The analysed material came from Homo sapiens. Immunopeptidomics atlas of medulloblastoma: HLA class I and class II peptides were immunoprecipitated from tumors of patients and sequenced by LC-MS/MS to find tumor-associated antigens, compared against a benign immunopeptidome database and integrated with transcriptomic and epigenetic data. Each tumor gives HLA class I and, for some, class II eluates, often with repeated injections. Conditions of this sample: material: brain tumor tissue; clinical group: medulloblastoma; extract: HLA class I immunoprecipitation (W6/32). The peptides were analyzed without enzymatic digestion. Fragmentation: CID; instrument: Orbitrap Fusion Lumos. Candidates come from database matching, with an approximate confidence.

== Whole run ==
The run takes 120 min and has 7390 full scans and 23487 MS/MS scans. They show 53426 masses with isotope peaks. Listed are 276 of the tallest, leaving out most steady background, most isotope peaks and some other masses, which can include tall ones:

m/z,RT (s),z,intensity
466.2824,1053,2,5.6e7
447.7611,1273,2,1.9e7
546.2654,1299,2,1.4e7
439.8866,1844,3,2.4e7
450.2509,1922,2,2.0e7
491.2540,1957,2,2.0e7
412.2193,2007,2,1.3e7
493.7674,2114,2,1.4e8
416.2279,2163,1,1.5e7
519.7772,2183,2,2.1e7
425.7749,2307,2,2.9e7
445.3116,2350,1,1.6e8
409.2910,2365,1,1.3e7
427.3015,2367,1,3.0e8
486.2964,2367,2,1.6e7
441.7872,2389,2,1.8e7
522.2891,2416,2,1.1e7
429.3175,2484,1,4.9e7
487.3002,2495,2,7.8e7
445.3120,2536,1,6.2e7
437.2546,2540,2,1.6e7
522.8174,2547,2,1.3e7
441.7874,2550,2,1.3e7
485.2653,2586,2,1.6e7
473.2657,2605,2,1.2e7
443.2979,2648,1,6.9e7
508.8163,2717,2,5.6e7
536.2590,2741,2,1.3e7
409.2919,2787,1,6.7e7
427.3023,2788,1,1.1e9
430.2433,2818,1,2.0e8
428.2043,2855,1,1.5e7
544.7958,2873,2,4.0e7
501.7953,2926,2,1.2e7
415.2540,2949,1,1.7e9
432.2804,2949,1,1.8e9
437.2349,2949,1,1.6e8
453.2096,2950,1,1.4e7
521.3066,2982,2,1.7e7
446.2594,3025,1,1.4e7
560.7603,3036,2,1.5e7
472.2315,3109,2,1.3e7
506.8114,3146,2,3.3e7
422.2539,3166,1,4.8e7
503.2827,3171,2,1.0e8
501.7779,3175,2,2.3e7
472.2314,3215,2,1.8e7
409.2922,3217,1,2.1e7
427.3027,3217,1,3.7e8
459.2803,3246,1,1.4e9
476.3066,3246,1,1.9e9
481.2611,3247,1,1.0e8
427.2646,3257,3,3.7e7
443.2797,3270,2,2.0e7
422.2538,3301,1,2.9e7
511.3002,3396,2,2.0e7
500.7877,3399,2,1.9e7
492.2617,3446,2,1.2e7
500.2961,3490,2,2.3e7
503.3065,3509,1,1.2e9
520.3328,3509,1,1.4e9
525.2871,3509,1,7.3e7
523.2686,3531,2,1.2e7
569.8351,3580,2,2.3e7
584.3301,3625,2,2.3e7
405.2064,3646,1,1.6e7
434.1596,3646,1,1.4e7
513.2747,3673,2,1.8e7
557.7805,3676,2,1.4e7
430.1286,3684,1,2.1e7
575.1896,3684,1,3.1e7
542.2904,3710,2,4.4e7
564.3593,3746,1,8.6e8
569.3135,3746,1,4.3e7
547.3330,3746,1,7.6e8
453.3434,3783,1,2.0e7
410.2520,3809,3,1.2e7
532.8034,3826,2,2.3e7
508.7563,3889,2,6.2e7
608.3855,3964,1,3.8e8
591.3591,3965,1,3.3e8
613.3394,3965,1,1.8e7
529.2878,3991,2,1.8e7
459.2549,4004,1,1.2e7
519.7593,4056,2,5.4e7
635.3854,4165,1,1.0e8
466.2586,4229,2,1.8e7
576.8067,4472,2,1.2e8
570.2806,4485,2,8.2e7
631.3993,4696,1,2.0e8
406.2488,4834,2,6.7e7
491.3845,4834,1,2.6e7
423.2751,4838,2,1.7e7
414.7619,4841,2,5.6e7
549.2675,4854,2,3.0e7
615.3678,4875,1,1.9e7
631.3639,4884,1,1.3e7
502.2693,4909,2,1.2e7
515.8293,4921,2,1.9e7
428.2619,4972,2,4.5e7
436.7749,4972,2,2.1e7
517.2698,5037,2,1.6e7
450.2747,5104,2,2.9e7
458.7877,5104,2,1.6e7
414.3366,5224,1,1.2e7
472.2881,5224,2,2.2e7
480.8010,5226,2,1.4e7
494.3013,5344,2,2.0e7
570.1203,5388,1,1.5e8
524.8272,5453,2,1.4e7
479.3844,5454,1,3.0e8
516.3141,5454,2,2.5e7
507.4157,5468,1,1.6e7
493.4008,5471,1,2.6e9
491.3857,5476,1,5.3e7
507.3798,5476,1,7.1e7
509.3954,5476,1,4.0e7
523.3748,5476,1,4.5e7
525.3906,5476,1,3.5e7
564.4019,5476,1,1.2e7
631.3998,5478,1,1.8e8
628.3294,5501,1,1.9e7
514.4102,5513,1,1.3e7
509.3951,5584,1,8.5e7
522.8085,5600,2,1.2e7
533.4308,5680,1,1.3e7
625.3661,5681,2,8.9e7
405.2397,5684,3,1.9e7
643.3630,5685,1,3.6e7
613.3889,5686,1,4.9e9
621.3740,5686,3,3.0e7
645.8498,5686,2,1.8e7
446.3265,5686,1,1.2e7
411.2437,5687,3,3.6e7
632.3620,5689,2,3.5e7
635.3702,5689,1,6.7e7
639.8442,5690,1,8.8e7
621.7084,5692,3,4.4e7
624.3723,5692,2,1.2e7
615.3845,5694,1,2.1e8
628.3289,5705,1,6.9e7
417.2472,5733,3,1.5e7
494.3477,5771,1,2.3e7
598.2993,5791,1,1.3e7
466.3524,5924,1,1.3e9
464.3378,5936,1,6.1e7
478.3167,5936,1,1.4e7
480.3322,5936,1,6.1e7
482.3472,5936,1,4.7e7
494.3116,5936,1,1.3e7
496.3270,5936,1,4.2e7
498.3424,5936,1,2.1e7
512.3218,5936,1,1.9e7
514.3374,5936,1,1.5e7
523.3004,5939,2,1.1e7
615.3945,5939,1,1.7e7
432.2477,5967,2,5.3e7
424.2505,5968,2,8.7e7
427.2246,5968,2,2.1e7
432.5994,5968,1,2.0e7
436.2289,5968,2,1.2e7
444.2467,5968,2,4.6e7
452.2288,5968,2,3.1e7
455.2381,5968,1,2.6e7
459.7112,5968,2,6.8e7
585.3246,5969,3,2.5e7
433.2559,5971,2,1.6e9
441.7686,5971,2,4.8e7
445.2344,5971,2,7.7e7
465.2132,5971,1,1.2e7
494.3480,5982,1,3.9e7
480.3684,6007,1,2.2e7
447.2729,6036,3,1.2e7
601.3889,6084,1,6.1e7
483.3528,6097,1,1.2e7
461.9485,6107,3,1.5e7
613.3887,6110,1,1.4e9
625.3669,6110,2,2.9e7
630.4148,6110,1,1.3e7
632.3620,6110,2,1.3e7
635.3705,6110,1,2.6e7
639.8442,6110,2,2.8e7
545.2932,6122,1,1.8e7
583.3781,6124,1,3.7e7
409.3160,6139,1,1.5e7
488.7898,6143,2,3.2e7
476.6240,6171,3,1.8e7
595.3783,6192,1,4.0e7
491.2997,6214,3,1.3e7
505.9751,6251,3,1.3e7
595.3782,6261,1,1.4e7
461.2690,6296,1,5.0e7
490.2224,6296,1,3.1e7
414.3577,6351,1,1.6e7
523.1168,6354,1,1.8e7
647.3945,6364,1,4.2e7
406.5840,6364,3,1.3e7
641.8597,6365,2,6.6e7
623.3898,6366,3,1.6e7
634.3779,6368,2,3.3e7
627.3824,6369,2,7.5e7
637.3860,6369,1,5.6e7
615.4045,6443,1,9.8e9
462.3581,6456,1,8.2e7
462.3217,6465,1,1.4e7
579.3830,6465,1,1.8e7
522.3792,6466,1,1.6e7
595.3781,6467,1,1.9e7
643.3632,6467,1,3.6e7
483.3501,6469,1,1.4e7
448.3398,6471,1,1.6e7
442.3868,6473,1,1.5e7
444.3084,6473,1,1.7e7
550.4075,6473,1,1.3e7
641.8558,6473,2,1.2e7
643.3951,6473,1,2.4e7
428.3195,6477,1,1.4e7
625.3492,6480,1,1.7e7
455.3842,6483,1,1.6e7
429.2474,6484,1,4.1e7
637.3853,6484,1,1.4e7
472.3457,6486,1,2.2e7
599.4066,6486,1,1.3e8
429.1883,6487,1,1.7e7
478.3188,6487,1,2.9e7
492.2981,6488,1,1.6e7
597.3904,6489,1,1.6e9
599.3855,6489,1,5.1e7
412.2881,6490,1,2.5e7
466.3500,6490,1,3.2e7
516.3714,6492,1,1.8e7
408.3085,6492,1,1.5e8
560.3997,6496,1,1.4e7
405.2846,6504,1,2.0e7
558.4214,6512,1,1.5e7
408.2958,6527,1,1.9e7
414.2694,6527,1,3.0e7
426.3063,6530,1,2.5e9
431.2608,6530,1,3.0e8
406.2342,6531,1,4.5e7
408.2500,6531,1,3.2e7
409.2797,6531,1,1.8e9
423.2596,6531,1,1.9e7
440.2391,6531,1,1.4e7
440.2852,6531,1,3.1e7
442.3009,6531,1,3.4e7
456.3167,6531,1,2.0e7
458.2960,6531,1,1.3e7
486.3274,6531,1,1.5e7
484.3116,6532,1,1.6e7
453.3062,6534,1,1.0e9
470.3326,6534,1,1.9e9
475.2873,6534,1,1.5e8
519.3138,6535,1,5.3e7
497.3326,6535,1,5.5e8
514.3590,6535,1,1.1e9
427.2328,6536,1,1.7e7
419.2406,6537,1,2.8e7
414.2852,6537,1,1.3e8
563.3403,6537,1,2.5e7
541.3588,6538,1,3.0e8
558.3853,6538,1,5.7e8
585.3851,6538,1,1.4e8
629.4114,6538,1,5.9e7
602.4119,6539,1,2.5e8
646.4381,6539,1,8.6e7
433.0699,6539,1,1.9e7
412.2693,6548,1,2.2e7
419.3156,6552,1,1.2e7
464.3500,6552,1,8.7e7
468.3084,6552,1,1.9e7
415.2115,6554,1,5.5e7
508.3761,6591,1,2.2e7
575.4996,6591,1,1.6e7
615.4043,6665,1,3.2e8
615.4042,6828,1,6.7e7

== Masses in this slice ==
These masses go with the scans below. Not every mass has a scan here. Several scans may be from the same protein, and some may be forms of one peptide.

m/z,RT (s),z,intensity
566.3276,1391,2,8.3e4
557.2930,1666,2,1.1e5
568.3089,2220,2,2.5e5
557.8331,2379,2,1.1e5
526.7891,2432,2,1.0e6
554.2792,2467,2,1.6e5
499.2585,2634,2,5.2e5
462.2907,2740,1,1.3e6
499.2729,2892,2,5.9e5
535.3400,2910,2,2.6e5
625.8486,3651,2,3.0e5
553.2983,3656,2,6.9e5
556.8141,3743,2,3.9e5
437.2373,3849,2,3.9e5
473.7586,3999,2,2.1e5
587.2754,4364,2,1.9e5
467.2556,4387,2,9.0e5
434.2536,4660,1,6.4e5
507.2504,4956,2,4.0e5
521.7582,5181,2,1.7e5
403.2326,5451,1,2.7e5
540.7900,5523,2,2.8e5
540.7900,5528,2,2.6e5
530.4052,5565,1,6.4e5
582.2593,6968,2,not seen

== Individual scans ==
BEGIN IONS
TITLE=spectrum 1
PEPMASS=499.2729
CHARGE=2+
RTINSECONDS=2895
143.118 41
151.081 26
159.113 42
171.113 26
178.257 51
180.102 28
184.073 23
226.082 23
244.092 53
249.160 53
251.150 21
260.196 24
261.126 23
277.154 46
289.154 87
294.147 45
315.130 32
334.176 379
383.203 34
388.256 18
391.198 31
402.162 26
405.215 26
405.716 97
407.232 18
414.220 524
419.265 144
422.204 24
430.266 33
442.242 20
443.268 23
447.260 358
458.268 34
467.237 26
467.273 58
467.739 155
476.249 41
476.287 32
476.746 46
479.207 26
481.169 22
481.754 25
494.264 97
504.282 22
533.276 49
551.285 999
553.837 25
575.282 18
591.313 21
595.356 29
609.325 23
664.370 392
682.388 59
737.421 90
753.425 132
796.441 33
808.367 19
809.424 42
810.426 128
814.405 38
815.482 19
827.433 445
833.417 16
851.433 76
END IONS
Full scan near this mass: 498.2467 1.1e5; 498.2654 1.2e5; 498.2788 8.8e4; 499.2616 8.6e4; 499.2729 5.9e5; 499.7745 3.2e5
Assignments: 294.15 -> y2; 407.23 -> y3; 494.26 -> y4; 551.29 -> y5; 664.37 -> y6; 827.43 -> y7; 414.22 -> y7^2; 171.11 -> b2; 334.18 -> b3; 447.26 -> b4; 504.28 -> b5; 591.31 -> b6; 851.43 -> b8; 430.27 -> y4-CH4SO; 476.25 -> y4-H2O; 533.28 -> y5-H2O; 809.42 -> y7-H2O; 405.22 -> y7-H2O^2; 833.42 -> b8-H2O; 143.12 -> a2; 419.27 -> a4; 476.29 -> a5; 467.27 -> precursor-CH4SO^2; 249.16 -> int IY-CO; 261.13 -> int IM[Oxidation]; 277.15 -> int IY
Proposed peptides:
* GIYIGSIM[Oxidation]K (prob. 0.99)
Protein: Segment polarity protein dishevelled homolog DVL-3 (DVL3, Q92997) (or a close relative)
Probably mixed in: NEASVLHNL, charge 2, m/z 498.76; its peaks: 244.09 -> b2; 315.13 -> b3; 383.20 -> y3; 402.16 -> b4; 595.36 -> y5; 682.39 -> y6; 753.43 -> y7

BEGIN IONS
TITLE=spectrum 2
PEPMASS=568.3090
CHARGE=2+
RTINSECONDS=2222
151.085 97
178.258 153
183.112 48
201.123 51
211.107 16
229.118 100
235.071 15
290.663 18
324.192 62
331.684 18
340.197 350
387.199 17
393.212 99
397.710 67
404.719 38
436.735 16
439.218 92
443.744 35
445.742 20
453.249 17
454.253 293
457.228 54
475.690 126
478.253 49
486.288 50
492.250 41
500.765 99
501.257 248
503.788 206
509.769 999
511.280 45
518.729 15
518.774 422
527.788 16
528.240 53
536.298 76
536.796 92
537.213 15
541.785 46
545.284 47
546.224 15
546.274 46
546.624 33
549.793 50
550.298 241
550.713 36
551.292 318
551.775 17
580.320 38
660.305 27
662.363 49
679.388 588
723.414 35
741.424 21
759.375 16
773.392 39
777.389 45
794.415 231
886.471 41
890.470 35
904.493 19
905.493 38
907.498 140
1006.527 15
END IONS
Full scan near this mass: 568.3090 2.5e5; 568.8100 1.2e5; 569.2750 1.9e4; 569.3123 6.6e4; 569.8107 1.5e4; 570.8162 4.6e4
Assignments: 551.29 -> y4; 679.39 -> y5; 340.20 -> y5^2; 794.42 -> y6; 397.71 -> y6^2; 907.50 -> y7; 454.25 -> y7^2; 503.79 -> y8^2; 229.12 -> b2; 457.23 -> b4; 741.42 -> b6; 904.49 -> b7; 509.77 -> b8^2; 662.36 -> y5-NH3; 331.68 -> y5-NH3^2; 777.39 -> y6-NH3; 890.47 -> y7-NH3; 445.74 -> y7-NH3^2; 211.11 -> b2-H2O; 324.19 -> b3-H2O; 439.22 -> b4-H2O; 723.41 -> b6-H2O; 886.47 -> b7-H2O; 443.74 -> b7-H2O^2; 500.77 -> b8-H2O^2; 501.26 -> b8-NH3^2; 201.12 -> a2
Proposed peptides:
* EVLDKRYNV (prob. 0.99)
Protein: Serine/threonine-protein kinase PRP4 homolog (PRP4K, Q13523)

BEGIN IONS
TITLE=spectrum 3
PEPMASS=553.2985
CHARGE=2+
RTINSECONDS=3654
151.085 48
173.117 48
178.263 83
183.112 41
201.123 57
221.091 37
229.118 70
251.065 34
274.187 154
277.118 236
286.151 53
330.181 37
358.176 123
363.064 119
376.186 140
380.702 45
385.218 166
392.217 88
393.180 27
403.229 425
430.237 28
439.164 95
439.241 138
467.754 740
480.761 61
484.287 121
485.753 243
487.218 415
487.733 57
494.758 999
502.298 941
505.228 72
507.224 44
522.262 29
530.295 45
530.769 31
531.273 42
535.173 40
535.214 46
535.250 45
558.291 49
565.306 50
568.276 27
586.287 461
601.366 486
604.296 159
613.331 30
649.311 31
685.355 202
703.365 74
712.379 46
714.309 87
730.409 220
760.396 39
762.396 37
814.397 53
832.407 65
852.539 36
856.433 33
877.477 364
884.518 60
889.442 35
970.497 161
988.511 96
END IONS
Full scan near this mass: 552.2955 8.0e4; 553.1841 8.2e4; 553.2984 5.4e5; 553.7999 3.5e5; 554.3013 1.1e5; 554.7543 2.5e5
Assignments: 274.19 -> y2; 403.23 -> y3; 502.30 -> y4; 601.37 -> y5; 730.41 -> y6; 877.48 -> y7; 439.24 -> y7^2; 229.12 -> b2; 376.19 -> b3; 505.23 -> b4; 604.30 -> b5; 703.37 -> b6; 832.41 -> b7; 988.51 -> b8; 494.76 -> b8^2; 385.22 -> y3-H2O; 484.29 -> y4-H2O; 430.24 -> y7-H2O^2; 358.18 -> b3-H2O; 487.22 -> b4-H2O; 586.29 -> b5-H2O; 685.36 -> b6-H2O; 814.40 -> b7-H2O; 970.50 -> b8-H2O; 485.75 -> b8-H2O^2; 201.12 -> a2; 277.12 -> int FE; 286.15 -> int ER
Proposed peptides:
* EVFEVVERV (prob. 0.99)
Protein: Probable helicase with zinc finger domain (HELZ, P42694)

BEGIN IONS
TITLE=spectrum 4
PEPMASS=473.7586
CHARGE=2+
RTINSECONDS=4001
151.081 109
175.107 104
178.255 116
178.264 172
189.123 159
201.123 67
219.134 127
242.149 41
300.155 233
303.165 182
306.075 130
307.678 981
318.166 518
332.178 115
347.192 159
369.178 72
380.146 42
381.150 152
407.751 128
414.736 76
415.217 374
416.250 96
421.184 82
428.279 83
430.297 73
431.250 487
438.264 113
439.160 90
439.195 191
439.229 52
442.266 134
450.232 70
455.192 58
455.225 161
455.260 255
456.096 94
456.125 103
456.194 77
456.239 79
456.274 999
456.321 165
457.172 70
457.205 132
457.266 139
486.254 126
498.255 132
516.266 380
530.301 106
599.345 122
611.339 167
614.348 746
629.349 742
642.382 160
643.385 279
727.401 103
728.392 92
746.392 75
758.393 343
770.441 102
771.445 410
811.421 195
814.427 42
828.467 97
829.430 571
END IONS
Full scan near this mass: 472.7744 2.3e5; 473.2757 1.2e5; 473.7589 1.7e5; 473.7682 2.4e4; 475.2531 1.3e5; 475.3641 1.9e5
Assignments: 189.12 -> y2; 318.17 -> y3; 431.25 -> y4; 746.39 -> y7; 201.12 -> b2; 516.27 -> b5; 629.35 -> b6; 758.39 -> b7; 829.43 -> b8; 300.16 -> y3-H2O; 498.26 -> b5-H2O; 611.34 -> b6-H2O; 811.42 -> b8-H2O; 415.22 -> int VTDV
Proposed peptides:
* TVTDVIEAV (prob. 0.99)
Protein: Histone-lysine N-methyltransferase ASH1L (ASH1L, Q9NR48)

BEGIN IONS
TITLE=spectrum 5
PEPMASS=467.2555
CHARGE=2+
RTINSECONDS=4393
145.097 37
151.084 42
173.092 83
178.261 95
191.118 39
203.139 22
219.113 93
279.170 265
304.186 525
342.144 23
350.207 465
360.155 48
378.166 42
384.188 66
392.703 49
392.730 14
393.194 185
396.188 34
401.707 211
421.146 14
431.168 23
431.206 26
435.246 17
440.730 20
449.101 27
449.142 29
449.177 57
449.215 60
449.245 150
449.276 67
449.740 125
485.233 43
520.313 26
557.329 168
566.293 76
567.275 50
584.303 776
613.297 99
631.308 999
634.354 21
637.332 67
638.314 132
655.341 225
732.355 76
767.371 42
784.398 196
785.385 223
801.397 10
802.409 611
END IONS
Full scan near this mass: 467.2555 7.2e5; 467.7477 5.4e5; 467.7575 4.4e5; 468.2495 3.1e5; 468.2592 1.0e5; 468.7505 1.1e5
Assignments: 279.17 -> y2; 350.21 -> y3; 449.28 -> y4; 520.31 -> y5; 634.35 -> y6; 485.23 -> b5; 584.30 -> b6; 655.34 -> b7; 802.41 -> b8; 396.19 -> b4-H2O; 566.29 -> b6-H2O; 567.28 -> b6-NH3; 637.33 -> b7-H2O; 638.31 -> b7-NH3; 784.40 -> b8-H2O; 785.39 -> b8-NH3; 191.12 -> int AF-CO; 219.11 -> int AF
Proposed peptides:
* EVANAVAFI (prob. 0.75)
* QQDLVAFL (prob. 0.20)
Different peptides fit this precursor.
Protein: ATP-binding cassette sub-family B member 10, mitochondrial (ABCB10, Q9NRK6), if the peptide is right

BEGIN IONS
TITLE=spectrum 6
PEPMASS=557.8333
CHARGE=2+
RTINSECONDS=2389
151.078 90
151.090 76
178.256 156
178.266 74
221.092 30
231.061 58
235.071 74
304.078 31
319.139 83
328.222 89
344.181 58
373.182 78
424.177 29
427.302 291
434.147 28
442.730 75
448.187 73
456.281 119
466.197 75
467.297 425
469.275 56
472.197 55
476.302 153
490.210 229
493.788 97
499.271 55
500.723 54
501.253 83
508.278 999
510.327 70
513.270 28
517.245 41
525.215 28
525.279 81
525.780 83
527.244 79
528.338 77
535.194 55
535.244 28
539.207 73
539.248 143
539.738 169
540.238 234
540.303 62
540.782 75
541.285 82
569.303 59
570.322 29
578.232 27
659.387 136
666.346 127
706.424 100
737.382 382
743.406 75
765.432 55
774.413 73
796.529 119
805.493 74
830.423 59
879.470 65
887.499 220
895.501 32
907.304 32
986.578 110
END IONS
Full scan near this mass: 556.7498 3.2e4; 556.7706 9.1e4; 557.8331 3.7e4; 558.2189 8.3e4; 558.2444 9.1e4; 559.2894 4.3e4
Assignments: 319.14 -> y2; 659.39 -> y5; 774.41 -> y6; 887.50 -> y7; 493.79 -> y8^2; 456.28 -> b4; 796.53 -> b7; 467.30 -> b8^2
Proposed peptides:
* KVLDKIVHY (prob. 0.99)
Protein: Small G protein signaling modulator 1 (SGSM1, Q2NKQ1) (or a close relative)

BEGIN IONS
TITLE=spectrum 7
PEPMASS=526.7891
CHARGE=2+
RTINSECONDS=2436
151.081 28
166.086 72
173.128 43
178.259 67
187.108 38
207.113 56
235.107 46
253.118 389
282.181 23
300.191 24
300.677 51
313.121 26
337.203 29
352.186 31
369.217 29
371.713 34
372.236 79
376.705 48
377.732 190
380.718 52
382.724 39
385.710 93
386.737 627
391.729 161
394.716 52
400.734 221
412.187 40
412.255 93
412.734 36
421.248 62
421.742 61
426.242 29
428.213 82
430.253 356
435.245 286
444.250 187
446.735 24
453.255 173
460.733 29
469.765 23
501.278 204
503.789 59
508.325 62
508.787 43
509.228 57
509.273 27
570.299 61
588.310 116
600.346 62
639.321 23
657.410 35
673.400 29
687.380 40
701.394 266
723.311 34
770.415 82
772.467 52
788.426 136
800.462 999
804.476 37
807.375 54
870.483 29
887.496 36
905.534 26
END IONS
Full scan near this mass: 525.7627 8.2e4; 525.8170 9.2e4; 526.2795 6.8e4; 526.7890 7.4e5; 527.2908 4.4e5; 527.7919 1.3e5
Assignments: 166.09 -> y1; 253.12 -> y2; 352.19 -> y3; 372.24 -> b3; 501.28 -> b4; 588.31 -> b5; 701.39 -> b6; 800.46 -> b7; 400.73 -> b7^2; 887.50 -> b8; 444.25 -> b8^2; 235.11 -> y2-H2O; 570.30 -> b5-H2O; 391.73 -> b7-H2O^2; 435.25 -> b8-H2O^2; 673.40 -> a6; 772.47 -> a7; 187.11 -> int VS; 282.18 -> int SLV-H2O; 300.19 -> int SLV
Proposed peptides:
* RSKESLVSF (prob. 0.99)
Protein: DnaJ homolog subfamily C member 10 (DNAJC10, Q8IXB1)

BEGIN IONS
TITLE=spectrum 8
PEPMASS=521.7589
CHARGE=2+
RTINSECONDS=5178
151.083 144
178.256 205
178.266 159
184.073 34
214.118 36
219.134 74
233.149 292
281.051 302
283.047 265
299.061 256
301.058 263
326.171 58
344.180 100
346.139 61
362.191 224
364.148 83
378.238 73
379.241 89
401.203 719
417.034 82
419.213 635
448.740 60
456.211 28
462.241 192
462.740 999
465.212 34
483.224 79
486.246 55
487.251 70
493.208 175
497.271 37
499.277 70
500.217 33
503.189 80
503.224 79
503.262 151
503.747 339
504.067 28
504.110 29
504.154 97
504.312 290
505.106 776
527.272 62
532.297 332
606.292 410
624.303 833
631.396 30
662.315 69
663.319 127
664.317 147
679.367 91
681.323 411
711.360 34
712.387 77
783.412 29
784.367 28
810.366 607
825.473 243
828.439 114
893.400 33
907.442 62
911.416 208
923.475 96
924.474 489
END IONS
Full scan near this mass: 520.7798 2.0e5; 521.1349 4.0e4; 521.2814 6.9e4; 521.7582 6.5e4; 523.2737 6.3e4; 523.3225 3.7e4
Assignments: 233.15 -> y2; 362.19 -> y3; 419.21 -> y4; 532.30 -> y5; 679.37 -> y6; 364.15 -> b3; 624.30 -> b5; 681.32 -> b6; 810.37 -> b7; 911.42 -> b8; 344.18 -> y3-H2O; 401.20 -> y4-H2O; 346.14 -> b3-H2O; 493.21 -> b4-H2O; 606.29 -> b5-H2O; 663.32 -> b6-H2O; 893.40 -> b8-H2O
Proposed peptides:
* ESFFLGETL (prob. 0.99)
Protein: Endoplasmic reticulum mannosyl-oligosaccharide 1,2-alpha-mannosidase (MAN1B1, Q9UKM7)

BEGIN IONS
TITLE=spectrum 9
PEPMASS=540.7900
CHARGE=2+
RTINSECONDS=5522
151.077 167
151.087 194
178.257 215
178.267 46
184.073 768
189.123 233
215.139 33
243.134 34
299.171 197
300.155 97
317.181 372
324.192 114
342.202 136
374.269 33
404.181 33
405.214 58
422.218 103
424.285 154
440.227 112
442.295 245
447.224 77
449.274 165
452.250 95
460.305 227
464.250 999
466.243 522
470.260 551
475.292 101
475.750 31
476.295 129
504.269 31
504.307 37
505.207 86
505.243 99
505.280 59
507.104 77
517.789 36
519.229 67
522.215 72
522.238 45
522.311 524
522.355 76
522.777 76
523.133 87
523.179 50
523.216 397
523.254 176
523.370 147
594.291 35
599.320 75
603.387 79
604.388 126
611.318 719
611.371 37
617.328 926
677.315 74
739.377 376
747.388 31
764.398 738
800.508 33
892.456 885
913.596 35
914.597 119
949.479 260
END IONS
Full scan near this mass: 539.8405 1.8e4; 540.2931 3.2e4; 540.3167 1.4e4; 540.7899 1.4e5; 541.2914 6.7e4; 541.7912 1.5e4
Assignments: 189.12 -> y2; 317.18 -> y3; 464.25 -> y4; 611.32 -> y5; 739.38 -> y6; 243.13 -> b2; 342.20 -> b3; 470.26 -> b4; 617.33 -> b5; 764.40 -> b6; 892.46 -> b7; 949.48 -> b8; 299.17 -> y3-H2O; 300.16 -> y3-NH3; 447.22 -> y4-NH3; 594.29 -> y5-NH3; 324.19 -> b3-H2O; 452.25 -> b4-H2O; 599.32 -> b5-H2O; 215.14 -> a2
Proposed peptides:
* EIVQFFQGL (prob. 0.99)
Protein: Heterogeneous nuclear ribonucleoprotein H3 (HNRNPH3, P31942)

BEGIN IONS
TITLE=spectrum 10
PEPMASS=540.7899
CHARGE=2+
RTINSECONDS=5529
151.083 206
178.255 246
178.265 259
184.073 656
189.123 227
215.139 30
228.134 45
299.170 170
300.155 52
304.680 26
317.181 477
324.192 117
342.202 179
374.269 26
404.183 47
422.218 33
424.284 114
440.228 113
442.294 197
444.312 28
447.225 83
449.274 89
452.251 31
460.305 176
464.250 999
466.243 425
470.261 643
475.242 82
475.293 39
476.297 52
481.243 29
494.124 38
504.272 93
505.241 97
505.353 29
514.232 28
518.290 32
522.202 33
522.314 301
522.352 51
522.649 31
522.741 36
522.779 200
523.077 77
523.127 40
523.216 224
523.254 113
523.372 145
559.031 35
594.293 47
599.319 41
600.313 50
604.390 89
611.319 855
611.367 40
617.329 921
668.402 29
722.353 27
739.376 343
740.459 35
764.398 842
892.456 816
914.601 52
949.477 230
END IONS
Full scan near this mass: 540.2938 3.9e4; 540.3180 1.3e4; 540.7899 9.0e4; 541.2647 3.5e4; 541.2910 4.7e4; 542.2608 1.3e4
The same precursor as scan 9 and at about the same time. Recurring here: scan 9's b6, b7, b8, y2, y3, y4, y5 and y6.
Assignments: 189.12 -> y2; 317.18 -> y3; 464.25 -> y4; 611.32 -> y5; 739.38 -> y6; 342.20 -> b3; 470.26 -> b4; 617.33 -> b5; 764.40 -> b6; 892.46 -> b7; 949.48 -> b8; 299.17 -> y3-H2O; 300.16 -> y3-NH3; 447.23 -> y4-NH3; 594.29 -> y5-NH3; 722.35 -> y6-NH3; 324.19 -> b3-H2O; 452.25 -> b4-H2O; 599.32 -> b5-H2O; 215.14 -> a2; 228.13 -> int VQ
Proposed peptides:
* EIVQFFQGL (prob. 0.99)
Protein: Heterogeneous nuclear ribonucleoprotein H3 (HNRNPH3, P31942)

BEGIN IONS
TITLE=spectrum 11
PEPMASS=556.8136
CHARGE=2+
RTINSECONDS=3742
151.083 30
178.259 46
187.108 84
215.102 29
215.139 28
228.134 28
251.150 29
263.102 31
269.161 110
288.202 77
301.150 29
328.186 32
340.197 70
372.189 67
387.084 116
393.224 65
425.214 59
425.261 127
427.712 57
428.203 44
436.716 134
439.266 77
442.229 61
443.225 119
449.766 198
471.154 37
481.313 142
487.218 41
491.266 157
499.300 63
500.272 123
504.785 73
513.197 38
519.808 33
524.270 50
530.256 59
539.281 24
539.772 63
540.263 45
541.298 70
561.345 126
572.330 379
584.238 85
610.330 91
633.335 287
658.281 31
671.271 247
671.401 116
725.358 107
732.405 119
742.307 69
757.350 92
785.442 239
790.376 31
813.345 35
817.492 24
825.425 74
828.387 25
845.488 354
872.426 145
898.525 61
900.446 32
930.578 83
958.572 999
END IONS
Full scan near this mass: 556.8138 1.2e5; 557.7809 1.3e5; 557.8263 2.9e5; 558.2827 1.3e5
Assignments: 288.20 -> y2; 425.26 -> y3; 572.33 -> y4; 671.40 -> y5; 785.44 -> y6; 393.22 -> y6^2; 898.53 -> y7; 449.77 -> y7^2; 499.30 -> y8^2; 215.10 -> b2; 328.19 -> b3; 442.23 -> b4; 541.30 -> b5; 825.43 -> b7; 491.27 -> b8^2; 524.27 -> b5-NH3; 187.11 -> a2
Proposed peptides:
* DVINVFHRL (prob. 0.99)
Protein: Cyclin-L2 (CCNL2, Q96S94)
Probably mixed in: EIFDGNVAHI, charge 2, m/z 557.78; its peaks: 269.16 -> y2; 340.20 -> y3; 439.27 -> y4; 610.33 -> y6; 725.36 -> y7; 872.43 -> y8

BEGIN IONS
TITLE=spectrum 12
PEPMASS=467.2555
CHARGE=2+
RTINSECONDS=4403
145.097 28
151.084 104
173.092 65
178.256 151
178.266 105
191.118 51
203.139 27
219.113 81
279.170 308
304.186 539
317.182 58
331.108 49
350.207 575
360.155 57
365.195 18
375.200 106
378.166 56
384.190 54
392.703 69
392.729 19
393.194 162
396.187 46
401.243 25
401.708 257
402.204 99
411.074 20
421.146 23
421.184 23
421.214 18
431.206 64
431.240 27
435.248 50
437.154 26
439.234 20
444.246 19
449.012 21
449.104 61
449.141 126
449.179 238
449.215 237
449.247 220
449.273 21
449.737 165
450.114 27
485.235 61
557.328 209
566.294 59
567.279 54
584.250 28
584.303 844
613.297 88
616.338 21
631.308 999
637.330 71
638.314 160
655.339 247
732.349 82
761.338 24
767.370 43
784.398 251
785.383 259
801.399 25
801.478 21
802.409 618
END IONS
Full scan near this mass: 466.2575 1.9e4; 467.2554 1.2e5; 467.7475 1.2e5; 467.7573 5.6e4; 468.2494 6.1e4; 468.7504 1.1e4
Assignments: 279.17 -> y2; 350.21 -> y3; 449.27 -> y4; 485.24 -> b4; 584.30 -> b5; 655.34 -> b6; 802.41 -> b7; 566.29 -> b5-H2O; 567.28 -> b5-NH3; 637.33 -> b6-H2O; 638.31 -> b6-NH3; 784.40 -> b7-H2O; 785.38 -> b7-NH3; 191.12 -> int AF-CO; 219.11 -> int AF
Proposed peptides:
* QQDLVAFL (prob. 0.70)
* EVANAVAFI (prob. 0.15)
Different peptides fit this precursor.

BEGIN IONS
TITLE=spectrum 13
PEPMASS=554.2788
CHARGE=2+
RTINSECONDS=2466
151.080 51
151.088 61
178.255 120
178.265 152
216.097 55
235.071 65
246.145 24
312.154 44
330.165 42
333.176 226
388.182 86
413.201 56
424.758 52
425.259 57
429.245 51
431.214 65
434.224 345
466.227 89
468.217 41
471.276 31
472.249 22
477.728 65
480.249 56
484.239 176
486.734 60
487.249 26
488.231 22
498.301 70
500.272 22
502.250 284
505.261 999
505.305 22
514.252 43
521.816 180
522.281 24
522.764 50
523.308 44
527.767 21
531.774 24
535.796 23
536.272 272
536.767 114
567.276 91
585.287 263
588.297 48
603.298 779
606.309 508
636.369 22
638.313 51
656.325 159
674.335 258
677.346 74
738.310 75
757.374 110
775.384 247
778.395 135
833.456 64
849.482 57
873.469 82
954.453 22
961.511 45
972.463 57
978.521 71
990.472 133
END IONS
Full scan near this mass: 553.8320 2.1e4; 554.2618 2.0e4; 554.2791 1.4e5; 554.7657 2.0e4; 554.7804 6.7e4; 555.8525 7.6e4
Assignments: 246.15 -> y2; 333.18 -> y3; 434.22 -> y4; 505.26 -> y5; 606.31 -> y6; 677.35 -> y7; 778.40 -> y8; 330.17 -> b3; 431.21 -> b4; 502.25 -> b5; 603.30 -> b6; 674.34 -> b7; 775.38 -> b8; 990.47 -> b10; 487.25 -> y5-H2O; 488.23 -> y5-NH3; 588.30 -> y6-H2O; 312.15 -> b3-H2O; 413.20 -> b4-H2O; 484.24 -> b5-H2O; 585.29 -> b6-H2O; 656.33 -> b7-H2O; 757.37 -> b8-H2O; 972.46 -> b10-H2O; 216.10 -> int SQ; 388.18 -> int ATSQ
Proposed peptides:
* ETVTATATSQV (prob. 0.99)
Protein: Serine/threonine-protein kinase WNK1 (WNK1, Q9H4A3)

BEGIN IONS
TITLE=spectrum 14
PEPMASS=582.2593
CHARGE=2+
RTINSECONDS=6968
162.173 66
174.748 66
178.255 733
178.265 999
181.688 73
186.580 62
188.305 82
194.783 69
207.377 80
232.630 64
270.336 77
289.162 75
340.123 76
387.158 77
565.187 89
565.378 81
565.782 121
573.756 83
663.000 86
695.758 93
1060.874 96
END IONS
Assignments: no assignments
Proposed peptides: no confident match

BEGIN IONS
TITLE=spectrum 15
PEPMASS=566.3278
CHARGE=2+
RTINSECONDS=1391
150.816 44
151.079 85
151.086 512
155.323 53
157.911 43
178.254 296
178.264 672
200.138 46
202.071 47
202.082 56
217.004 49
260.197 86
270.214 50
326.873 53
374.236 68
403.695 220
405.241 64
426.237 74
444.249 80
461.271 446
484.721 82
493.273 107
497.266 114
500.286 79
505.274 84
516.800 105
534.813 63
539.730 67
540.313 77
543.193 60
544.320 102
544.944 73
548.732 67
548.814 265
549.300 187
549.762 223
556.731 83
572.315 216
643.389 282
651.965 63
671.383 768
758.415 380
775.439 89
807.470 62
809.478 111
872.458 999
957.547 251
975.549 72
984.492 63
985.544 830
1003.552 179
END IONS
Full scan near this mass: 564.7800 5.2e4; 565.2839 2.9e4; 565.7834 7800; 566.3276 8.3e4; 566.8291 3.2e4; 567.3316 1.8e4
Assignments: 260.20 -> y2; 374.24 -> y3; 461.27 -> y4; 775.44 -> y7; 975.55 -> y9; 572.32 -> b5; 671.38 -> b6; 758.42 -> b7; 872.46 -> b8; 985.54 -> b9; 493.27 -> b9^2; 544.32 -> a5; 643.39 -> a6; 957.55 -> a9; 202.08 -> int SN
Proposed peptides:
* RVTSQVSNLK (prob. 0.99)
Protein: SUMO-specific isopeptidase USPL1 (USPL1, Q5W0Q7)

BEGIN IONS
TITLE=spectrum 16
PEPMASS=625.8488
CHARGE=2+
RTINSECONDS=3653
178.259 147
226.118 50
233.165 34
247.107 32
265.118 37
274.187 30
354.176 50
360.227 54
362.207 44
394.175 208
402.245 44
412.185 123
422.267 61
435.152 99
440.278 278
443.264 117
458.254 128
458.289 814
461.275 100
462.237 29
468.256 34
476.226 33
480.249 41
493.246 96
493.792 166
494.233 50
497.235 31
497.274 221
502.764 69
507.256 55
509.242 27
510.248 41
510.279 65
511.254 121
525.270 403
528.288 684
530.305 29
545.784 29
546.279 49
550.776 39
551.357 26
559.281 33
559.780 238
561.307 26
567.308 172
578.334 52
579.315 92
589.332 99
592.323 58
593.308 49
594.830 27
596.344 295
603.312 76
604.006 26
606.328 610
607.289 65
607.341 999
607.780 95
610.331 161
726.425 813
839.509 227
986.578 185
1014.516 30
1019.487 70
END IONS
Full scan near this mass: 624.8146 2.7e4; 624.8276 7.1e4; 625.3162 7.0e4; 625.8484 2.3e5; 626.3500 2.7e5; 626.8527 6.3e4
Assignments: 274.19 -> y2; 402.25 -> y3; 530.31 -> y4; 726.43 -> y6; 839.51 -> y7; 986.58 -> y8; 493.79 -> y8^2; 265.12 -> b2; 412.19 -> b3; 525.27 -> b4; 567.31 -> b9^2; 610.33 -> y5-NH3; 247.11 -> b2-H2O; 394.18 -> b3-H2O; 507.26 -> b4-H2O; 606.33 -> b5-H2O; 497.27 -> a4; 354.18 -> int PQQ; 360.23 -> int FIV; 362.21 -> int TFI; 461.28 -> int TFIV; 510.28 -> int PQQR
Proposed peptides:
* YTFIVPQQRV (prob. 0.99)
Protein: Angiopoietin-related protein 2 (ANGPTL2, Q9UKU9)

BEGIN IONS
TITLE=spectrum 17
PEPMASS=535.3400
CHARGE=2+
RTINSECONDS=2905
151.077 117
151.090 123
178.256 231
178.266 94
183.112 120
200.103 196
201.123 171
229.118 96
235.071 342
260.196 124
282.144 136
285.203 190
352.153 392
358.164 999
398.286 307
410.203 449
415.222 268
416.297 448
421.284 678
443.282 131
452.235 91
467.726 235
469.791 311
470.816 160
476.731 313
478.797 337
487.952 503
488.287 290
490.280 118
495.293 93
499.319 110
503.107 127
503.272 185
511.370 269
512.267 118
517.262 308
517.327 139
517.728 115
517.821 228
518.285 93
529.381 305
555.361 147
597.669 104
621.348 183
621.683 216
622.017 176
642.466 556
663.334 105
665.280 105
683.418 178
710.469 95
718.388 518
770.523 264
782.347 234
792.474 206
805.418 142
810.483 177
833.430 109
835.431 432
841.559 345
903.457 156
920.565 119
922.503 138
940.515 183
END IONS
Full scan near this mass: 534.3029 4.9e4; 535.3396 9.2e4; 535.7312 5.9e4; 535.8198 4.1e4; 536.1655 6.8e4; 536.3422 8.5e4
Assignments: 260.20 -> y2; 416.30 -> y3; 529.38 -> y4; 642.47 -> y5; 770.52 -> y6; 841.56 -> y7; 421.28 -> y7^2; 470.82 -> y8^2; 229.12 -> b2; 810.48 -> b7; 469.79 -> b8^2; 398.29 -> y3-H2O; 511.37 -> y4-H2O; 282.14 -> b3-H2O; 410.20 -> b4-H2O; 792.47 -> b7-H2O; 920.57 -> b8-H2O; 201.12 -> a2
Proposed peptides:
* EVAQIIRKL (prob. 0.99)
Protein: Centrosomal protein of 104 kDa (CEP104, O60308)

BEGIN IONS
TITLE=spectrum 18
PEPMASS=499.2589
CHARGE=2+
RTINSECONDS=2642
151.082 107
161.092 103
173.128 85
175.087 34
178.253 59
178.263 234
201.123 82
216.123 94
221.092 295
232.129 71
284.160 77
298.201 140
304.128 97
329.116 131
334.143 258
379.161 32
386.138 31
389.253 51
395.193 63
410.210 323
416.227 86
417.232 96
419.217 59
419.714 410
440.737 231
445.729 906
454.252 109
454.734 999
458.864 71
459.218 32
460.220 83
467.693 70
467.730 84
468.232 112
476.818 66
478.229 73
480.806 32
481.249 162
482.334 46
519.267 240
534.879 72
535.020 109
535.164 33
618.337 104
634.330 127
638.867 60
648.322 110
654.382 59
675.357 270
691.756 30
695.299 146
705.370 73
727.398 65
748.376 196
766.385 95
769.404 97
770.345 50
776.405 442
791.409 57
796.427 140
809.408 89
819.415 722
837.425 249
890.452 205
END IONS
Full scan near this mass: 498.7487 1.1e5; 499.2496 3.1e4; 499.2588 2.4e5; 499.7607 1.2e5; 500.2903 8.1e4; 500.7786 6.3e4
Assignments: 161.09 -> y2; 232.13 -> y3; 395.19 -> y4; 769.40 -> y7; 766.39 -> b6; 837.43 -> b7; 419.22 -> b7^2; 454.73 -> b8^2; 748.38 -> b6-H2O; 819.42 -> b7-H2O; 410.21 -> b7-H2O^2; 890.45 -> b8-H2O; 445.73 -> b8-H2O^2; 201.12 -> a2
Proposed peptides:
* EVARFYAAA (prob. 0.99)
Protein: Folate receptor beta (FOLR2, P14207) (or a close relative)

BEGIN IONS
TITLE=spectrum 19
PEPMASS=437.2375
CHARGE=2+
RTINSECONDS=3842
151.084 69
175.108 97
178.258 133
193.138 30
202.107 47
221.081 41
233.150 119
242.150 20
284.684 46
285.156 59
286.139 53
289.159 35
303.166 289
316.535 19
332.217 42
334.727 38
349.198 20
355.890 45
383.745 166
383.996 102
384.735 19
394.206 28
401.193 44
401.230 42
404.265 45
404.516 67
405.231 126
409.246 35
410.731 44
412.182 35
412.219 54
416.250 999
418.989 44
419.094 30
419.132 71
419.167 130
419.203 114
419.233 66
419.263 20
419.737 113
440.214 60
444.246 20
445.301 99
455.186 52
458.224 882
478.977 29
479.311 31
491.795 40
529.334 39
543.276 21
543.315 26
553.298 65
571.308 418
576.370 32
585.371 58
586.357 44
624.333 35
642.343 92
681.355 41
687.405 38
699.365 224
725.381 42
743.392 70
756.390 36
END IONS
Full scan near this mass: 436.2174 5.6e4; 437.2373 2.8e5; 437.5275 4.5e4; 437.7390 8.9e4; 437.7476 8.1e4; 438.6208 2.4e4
Assignments: 175.11 -> y2; 303.17 -> y3; 416.25 -> y4; 529.33 -> y5; 586.36 -> y6; 687.41 -> y7; 458.22 -> b5; 571.31 -> b6; 699.37 -> b7; 756.39 -> b8; 285.16 -> y3-H2O; 286.14 -> y3-NH3; 440.21 -> b5-H2O; 553.30 -> b6-H2O; 681.36 -> b7-H2O; 543.32 -> a6; 242.15 -> int IQ
Proposed peptides:
* DATGLIQGV (prob. 0.98)
Protein: SUMO-specific isopeptidase USPL1 (USPL1, Q5W0Q7)

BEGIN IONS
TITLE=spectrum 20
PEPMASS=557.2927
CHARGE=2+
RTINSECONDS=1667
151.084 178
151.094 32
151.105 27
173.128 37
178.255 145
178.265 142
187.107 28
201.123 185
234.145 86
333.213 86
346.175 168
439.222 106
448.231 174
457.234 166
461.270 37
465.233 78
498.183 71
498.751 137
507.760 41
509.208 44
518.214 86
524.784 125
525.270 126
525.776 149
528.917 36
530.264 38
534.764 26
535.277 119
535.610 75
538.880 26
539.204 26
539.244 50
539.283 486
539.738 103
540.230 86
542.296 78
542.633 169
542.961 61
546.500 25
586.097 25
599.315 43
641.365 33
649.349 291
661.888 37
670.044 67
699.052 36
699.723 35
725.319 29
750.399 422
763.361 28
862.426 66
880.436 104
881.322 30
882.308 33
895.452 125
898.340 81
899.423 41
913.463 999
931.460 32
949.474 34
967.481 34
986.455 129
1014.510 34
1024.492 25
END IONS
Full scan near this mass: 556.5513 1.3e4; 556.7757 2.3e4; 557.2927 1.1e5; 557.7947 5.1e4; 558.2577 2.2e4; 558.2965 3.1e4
Assignments: 234.15 -> y2; 333.21 -> y3; 461.27 -> y4; 649.35 -> y6; 750.40 -> y7; 913.46 -> y8; 457.23 -> y8^2; 1014.51 -> y9; 507.76 -> y9^2; 201.12 -> b2; 465.23 -> b4; 880.44 -> b8; 967.48 -> b9; 895.45 -> y8-H2O; 448.23 -> y8-H2O^2; 498.75 -> y9-H2O^2; 346.18 -> b3-H2O; 763.36 -> b7-H2O; 862.43 -> b8-H2O; 173.13 -> a2; 187.11 -> int VS
Proposed peptides:
* VTYTTSQVSK (prob. 0.99)
Protein: Endoglin (ENG, P17813)

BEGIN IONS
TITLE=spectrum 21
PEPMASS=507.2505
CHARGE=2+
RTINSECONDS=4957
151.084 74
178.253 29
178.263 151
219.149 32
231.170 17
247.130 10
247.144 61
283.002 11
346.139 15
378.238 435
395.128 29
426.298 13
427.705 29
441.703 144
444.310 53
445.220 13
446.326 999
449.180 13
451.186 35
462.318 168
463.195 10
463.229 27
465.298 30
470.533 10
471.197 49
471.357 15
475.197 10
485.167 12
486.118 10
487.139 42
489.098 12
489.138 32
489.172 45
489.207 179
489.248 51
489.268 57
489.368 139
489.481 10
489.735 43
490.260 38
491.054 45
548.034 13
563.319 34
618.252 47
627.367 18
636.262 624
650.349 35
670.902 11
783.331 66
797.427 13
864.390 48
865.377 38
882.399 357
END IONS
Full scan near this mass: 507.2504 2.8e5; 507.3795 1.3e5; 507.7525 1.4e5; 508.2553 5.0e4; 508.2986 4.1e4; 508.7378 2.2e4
Assignments: 231.17 -> y2; 378.24 -> y3; 563.32 -> y5; 650.35 -> y6; 797.43 -> y7; 451.19 -> b4; 636.26 -> b6; 783.33 -> b7; 882.40 -> b8; 489.27 -> y4-NH3; 346.14 -> b3-H2O; 618.25 -> b6-H2O; 864.39 -> b8-H2O; 865.38 -> b8-NH3; 219.15 -> int FV-CO; 247.14 -> int FV
Proposed peptides:
* DTFSGQFVL (prob. 0.99)
Protein: MORN repeat-containing protein 1 (MORN1, Q5T089)

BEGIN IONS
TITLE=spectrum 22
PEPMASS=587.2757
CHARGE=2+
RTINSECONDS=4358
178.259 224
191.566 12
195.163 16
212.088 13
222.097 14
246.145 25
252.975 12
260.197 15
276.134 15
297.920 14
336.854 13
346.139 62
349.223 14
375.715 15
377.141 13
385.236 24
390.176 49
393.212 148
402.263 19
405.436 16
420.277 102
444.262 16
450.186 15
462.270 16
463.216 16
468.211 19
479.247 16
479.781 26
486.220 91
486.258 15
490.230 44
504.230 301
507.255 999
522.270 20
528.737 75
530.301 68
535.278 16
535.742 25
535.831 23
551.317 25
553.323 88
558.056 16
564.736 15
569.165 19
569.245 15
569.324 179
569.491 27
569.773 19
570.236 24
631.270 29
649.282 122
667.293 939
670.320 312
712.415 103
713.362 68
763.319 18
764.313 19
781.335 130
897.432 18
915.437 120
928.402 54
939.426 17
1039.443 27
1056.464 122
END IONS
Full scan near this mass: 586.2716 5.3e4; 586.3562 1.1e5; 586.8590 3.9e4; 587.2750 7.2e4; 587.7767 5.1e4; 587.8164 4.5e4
Assignments: 246.15 -> y2; 393.21 -> y3; 507.26 -> y4; 670.32 -> y5; 504.23 -> b5; 667.29 -> b6; 781.34 -> b7; 928.40 -> b8; 1056.46 -> b9; 490.23 -> y4-NH3; 486.22 -> b5-H2O; 649.28 -> b6-H2O; 763.32 -> b7-H2O; 764.31 -> b7-NH3; 1039.44 -> b9-NH3; 276.13 -> int FQ; 390.18 -> int NFQ
Proposed peptides:
* STSDLYNFQV (prob. 0.99)
Protein: Interferon regulatory factor 1 (IRF1, P10914)

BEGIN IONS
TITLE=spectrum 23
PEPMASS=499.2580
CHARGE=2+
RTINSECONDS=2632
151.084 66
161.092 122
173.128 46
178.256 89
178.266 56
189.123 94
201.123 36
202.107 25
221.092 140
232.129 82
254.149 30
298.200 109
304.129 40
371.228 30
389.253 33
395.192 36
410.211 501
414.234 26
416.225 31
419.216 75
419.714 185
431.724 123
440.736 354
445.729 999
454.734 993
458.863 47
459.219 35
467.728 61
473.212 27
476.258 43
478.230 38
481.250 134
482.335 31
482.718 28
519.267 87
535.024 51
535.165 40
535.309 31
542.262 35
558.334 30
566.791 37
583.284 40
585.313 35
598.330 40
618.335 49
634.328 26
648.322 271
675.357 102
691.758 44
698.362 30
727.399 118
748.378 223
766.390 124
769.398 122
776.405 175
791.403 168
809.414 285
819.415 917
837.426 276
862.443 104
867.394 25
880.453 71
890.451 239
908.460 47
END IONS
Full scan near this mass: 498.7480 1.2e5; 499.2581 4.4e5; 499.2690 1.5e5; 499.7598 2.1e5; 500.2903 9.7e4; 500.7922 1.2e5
Same precursor as scan 18 and at about the same time. The peaks in common include that scan's b6, b7, b7^2, b8^2, y2, y3, y4 and y7.
Assignments: 161.09 -> y2; 232.13 -> y3; 395.19 -> y4; 542.26 -> y5; 698.36 -> y6; 769.40 -> y7; 766.39 -> b6; 837.43 -> b7; 419.22 -> b7^2; 908.46 -> b8; 454.73 -> b8^2; 585.31 -> b5-H2O; 748.38 -> b6-H2O; 819.42 -> b7-H2O; 410.21 -> b7-H2O^2; 890.45 -> b8-H2O; 445.73 -> b8-H2O^2; 201.12 -> a2
Proposed peptides:
* EVARFYAAA (prob. 0.99)
Protein: Folate receptor beta (FOLR2, P14207) (or a close relative)

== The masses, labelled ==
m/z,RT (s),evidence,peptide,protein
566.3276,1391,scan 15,RVTSQVSNLK,USPL1
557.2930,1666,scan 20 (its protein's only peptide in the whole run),VTYTTSQVSK,ENG (rests on one peptide)
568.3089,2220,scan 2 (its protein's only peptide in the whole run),EVLDKRYNV,PRP4K (rests on one peptide)
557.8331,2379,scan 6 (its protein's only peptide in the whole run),KVLDKIVHY,SGSM1 (or a close relative) (rests on one peptide)
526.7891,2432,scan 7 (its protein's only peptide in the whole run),RSKESLVSF,DNAJC10 (rests on one peptide)
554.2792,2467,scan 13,ETVTATATSQV,WNK1
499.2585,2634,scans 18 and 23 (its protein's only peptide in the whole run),EVARFYAAA,FOLR2 (or a close relative) (rests on one peptide)
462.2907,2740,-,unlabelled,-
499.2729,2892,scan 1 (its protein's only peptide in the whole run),GIYIGSIM[Oxidation]K,DVL3 (or a close relative) (rests on one peptide)
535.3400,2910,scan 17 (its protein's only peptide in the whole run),EVAQIIRKL,CEP104 (rests on one peptide)
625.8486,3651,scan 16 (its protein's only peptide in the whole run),YTFIVPQQRV,ANGPTL2 (rests on one peptide)
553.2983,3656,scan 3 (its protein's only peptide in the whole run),EVFEVVERV,HELZ (rests on one peptide)
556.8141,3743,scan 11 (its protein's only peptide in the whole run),DVINVFHRL,CCNL2 (rests on one peptide)
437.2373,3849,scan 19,DATGLIQGV,USPL1
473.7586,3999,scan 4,TVTDVIEAV,ASH1L
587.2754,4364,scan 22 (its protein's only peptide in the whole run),STSDLYNFQV,IRF1 (rests on one peptide)
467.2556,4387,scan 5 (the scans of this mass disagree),EVANAVAFI (uncertain),"ABCB10, if the peptide is right"
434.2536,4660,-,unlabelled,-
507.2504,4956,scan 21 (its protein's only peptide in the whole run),DTFSGQFVL,MORN1 (rests on one peptide)
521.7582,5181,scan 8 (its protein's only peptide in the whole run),ESFFLGETL,MAN1B1 (rests on one peptide)
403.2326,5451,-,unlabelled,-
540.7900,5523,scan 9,EIVQFFQGL,HNRNPH3
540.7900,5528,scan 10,EIVQFFQGL,HNRNPH3
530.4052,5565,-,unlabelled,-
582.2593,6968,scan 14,unlabelled,-

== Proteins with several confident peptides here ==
- Scans 15 and 19: 2 peptides of SUMO-specific isopeptidase USPL1 (USPL1, Q5W0Q7). These scans cover residues 683-691 and 717-726 of its 1092 residues.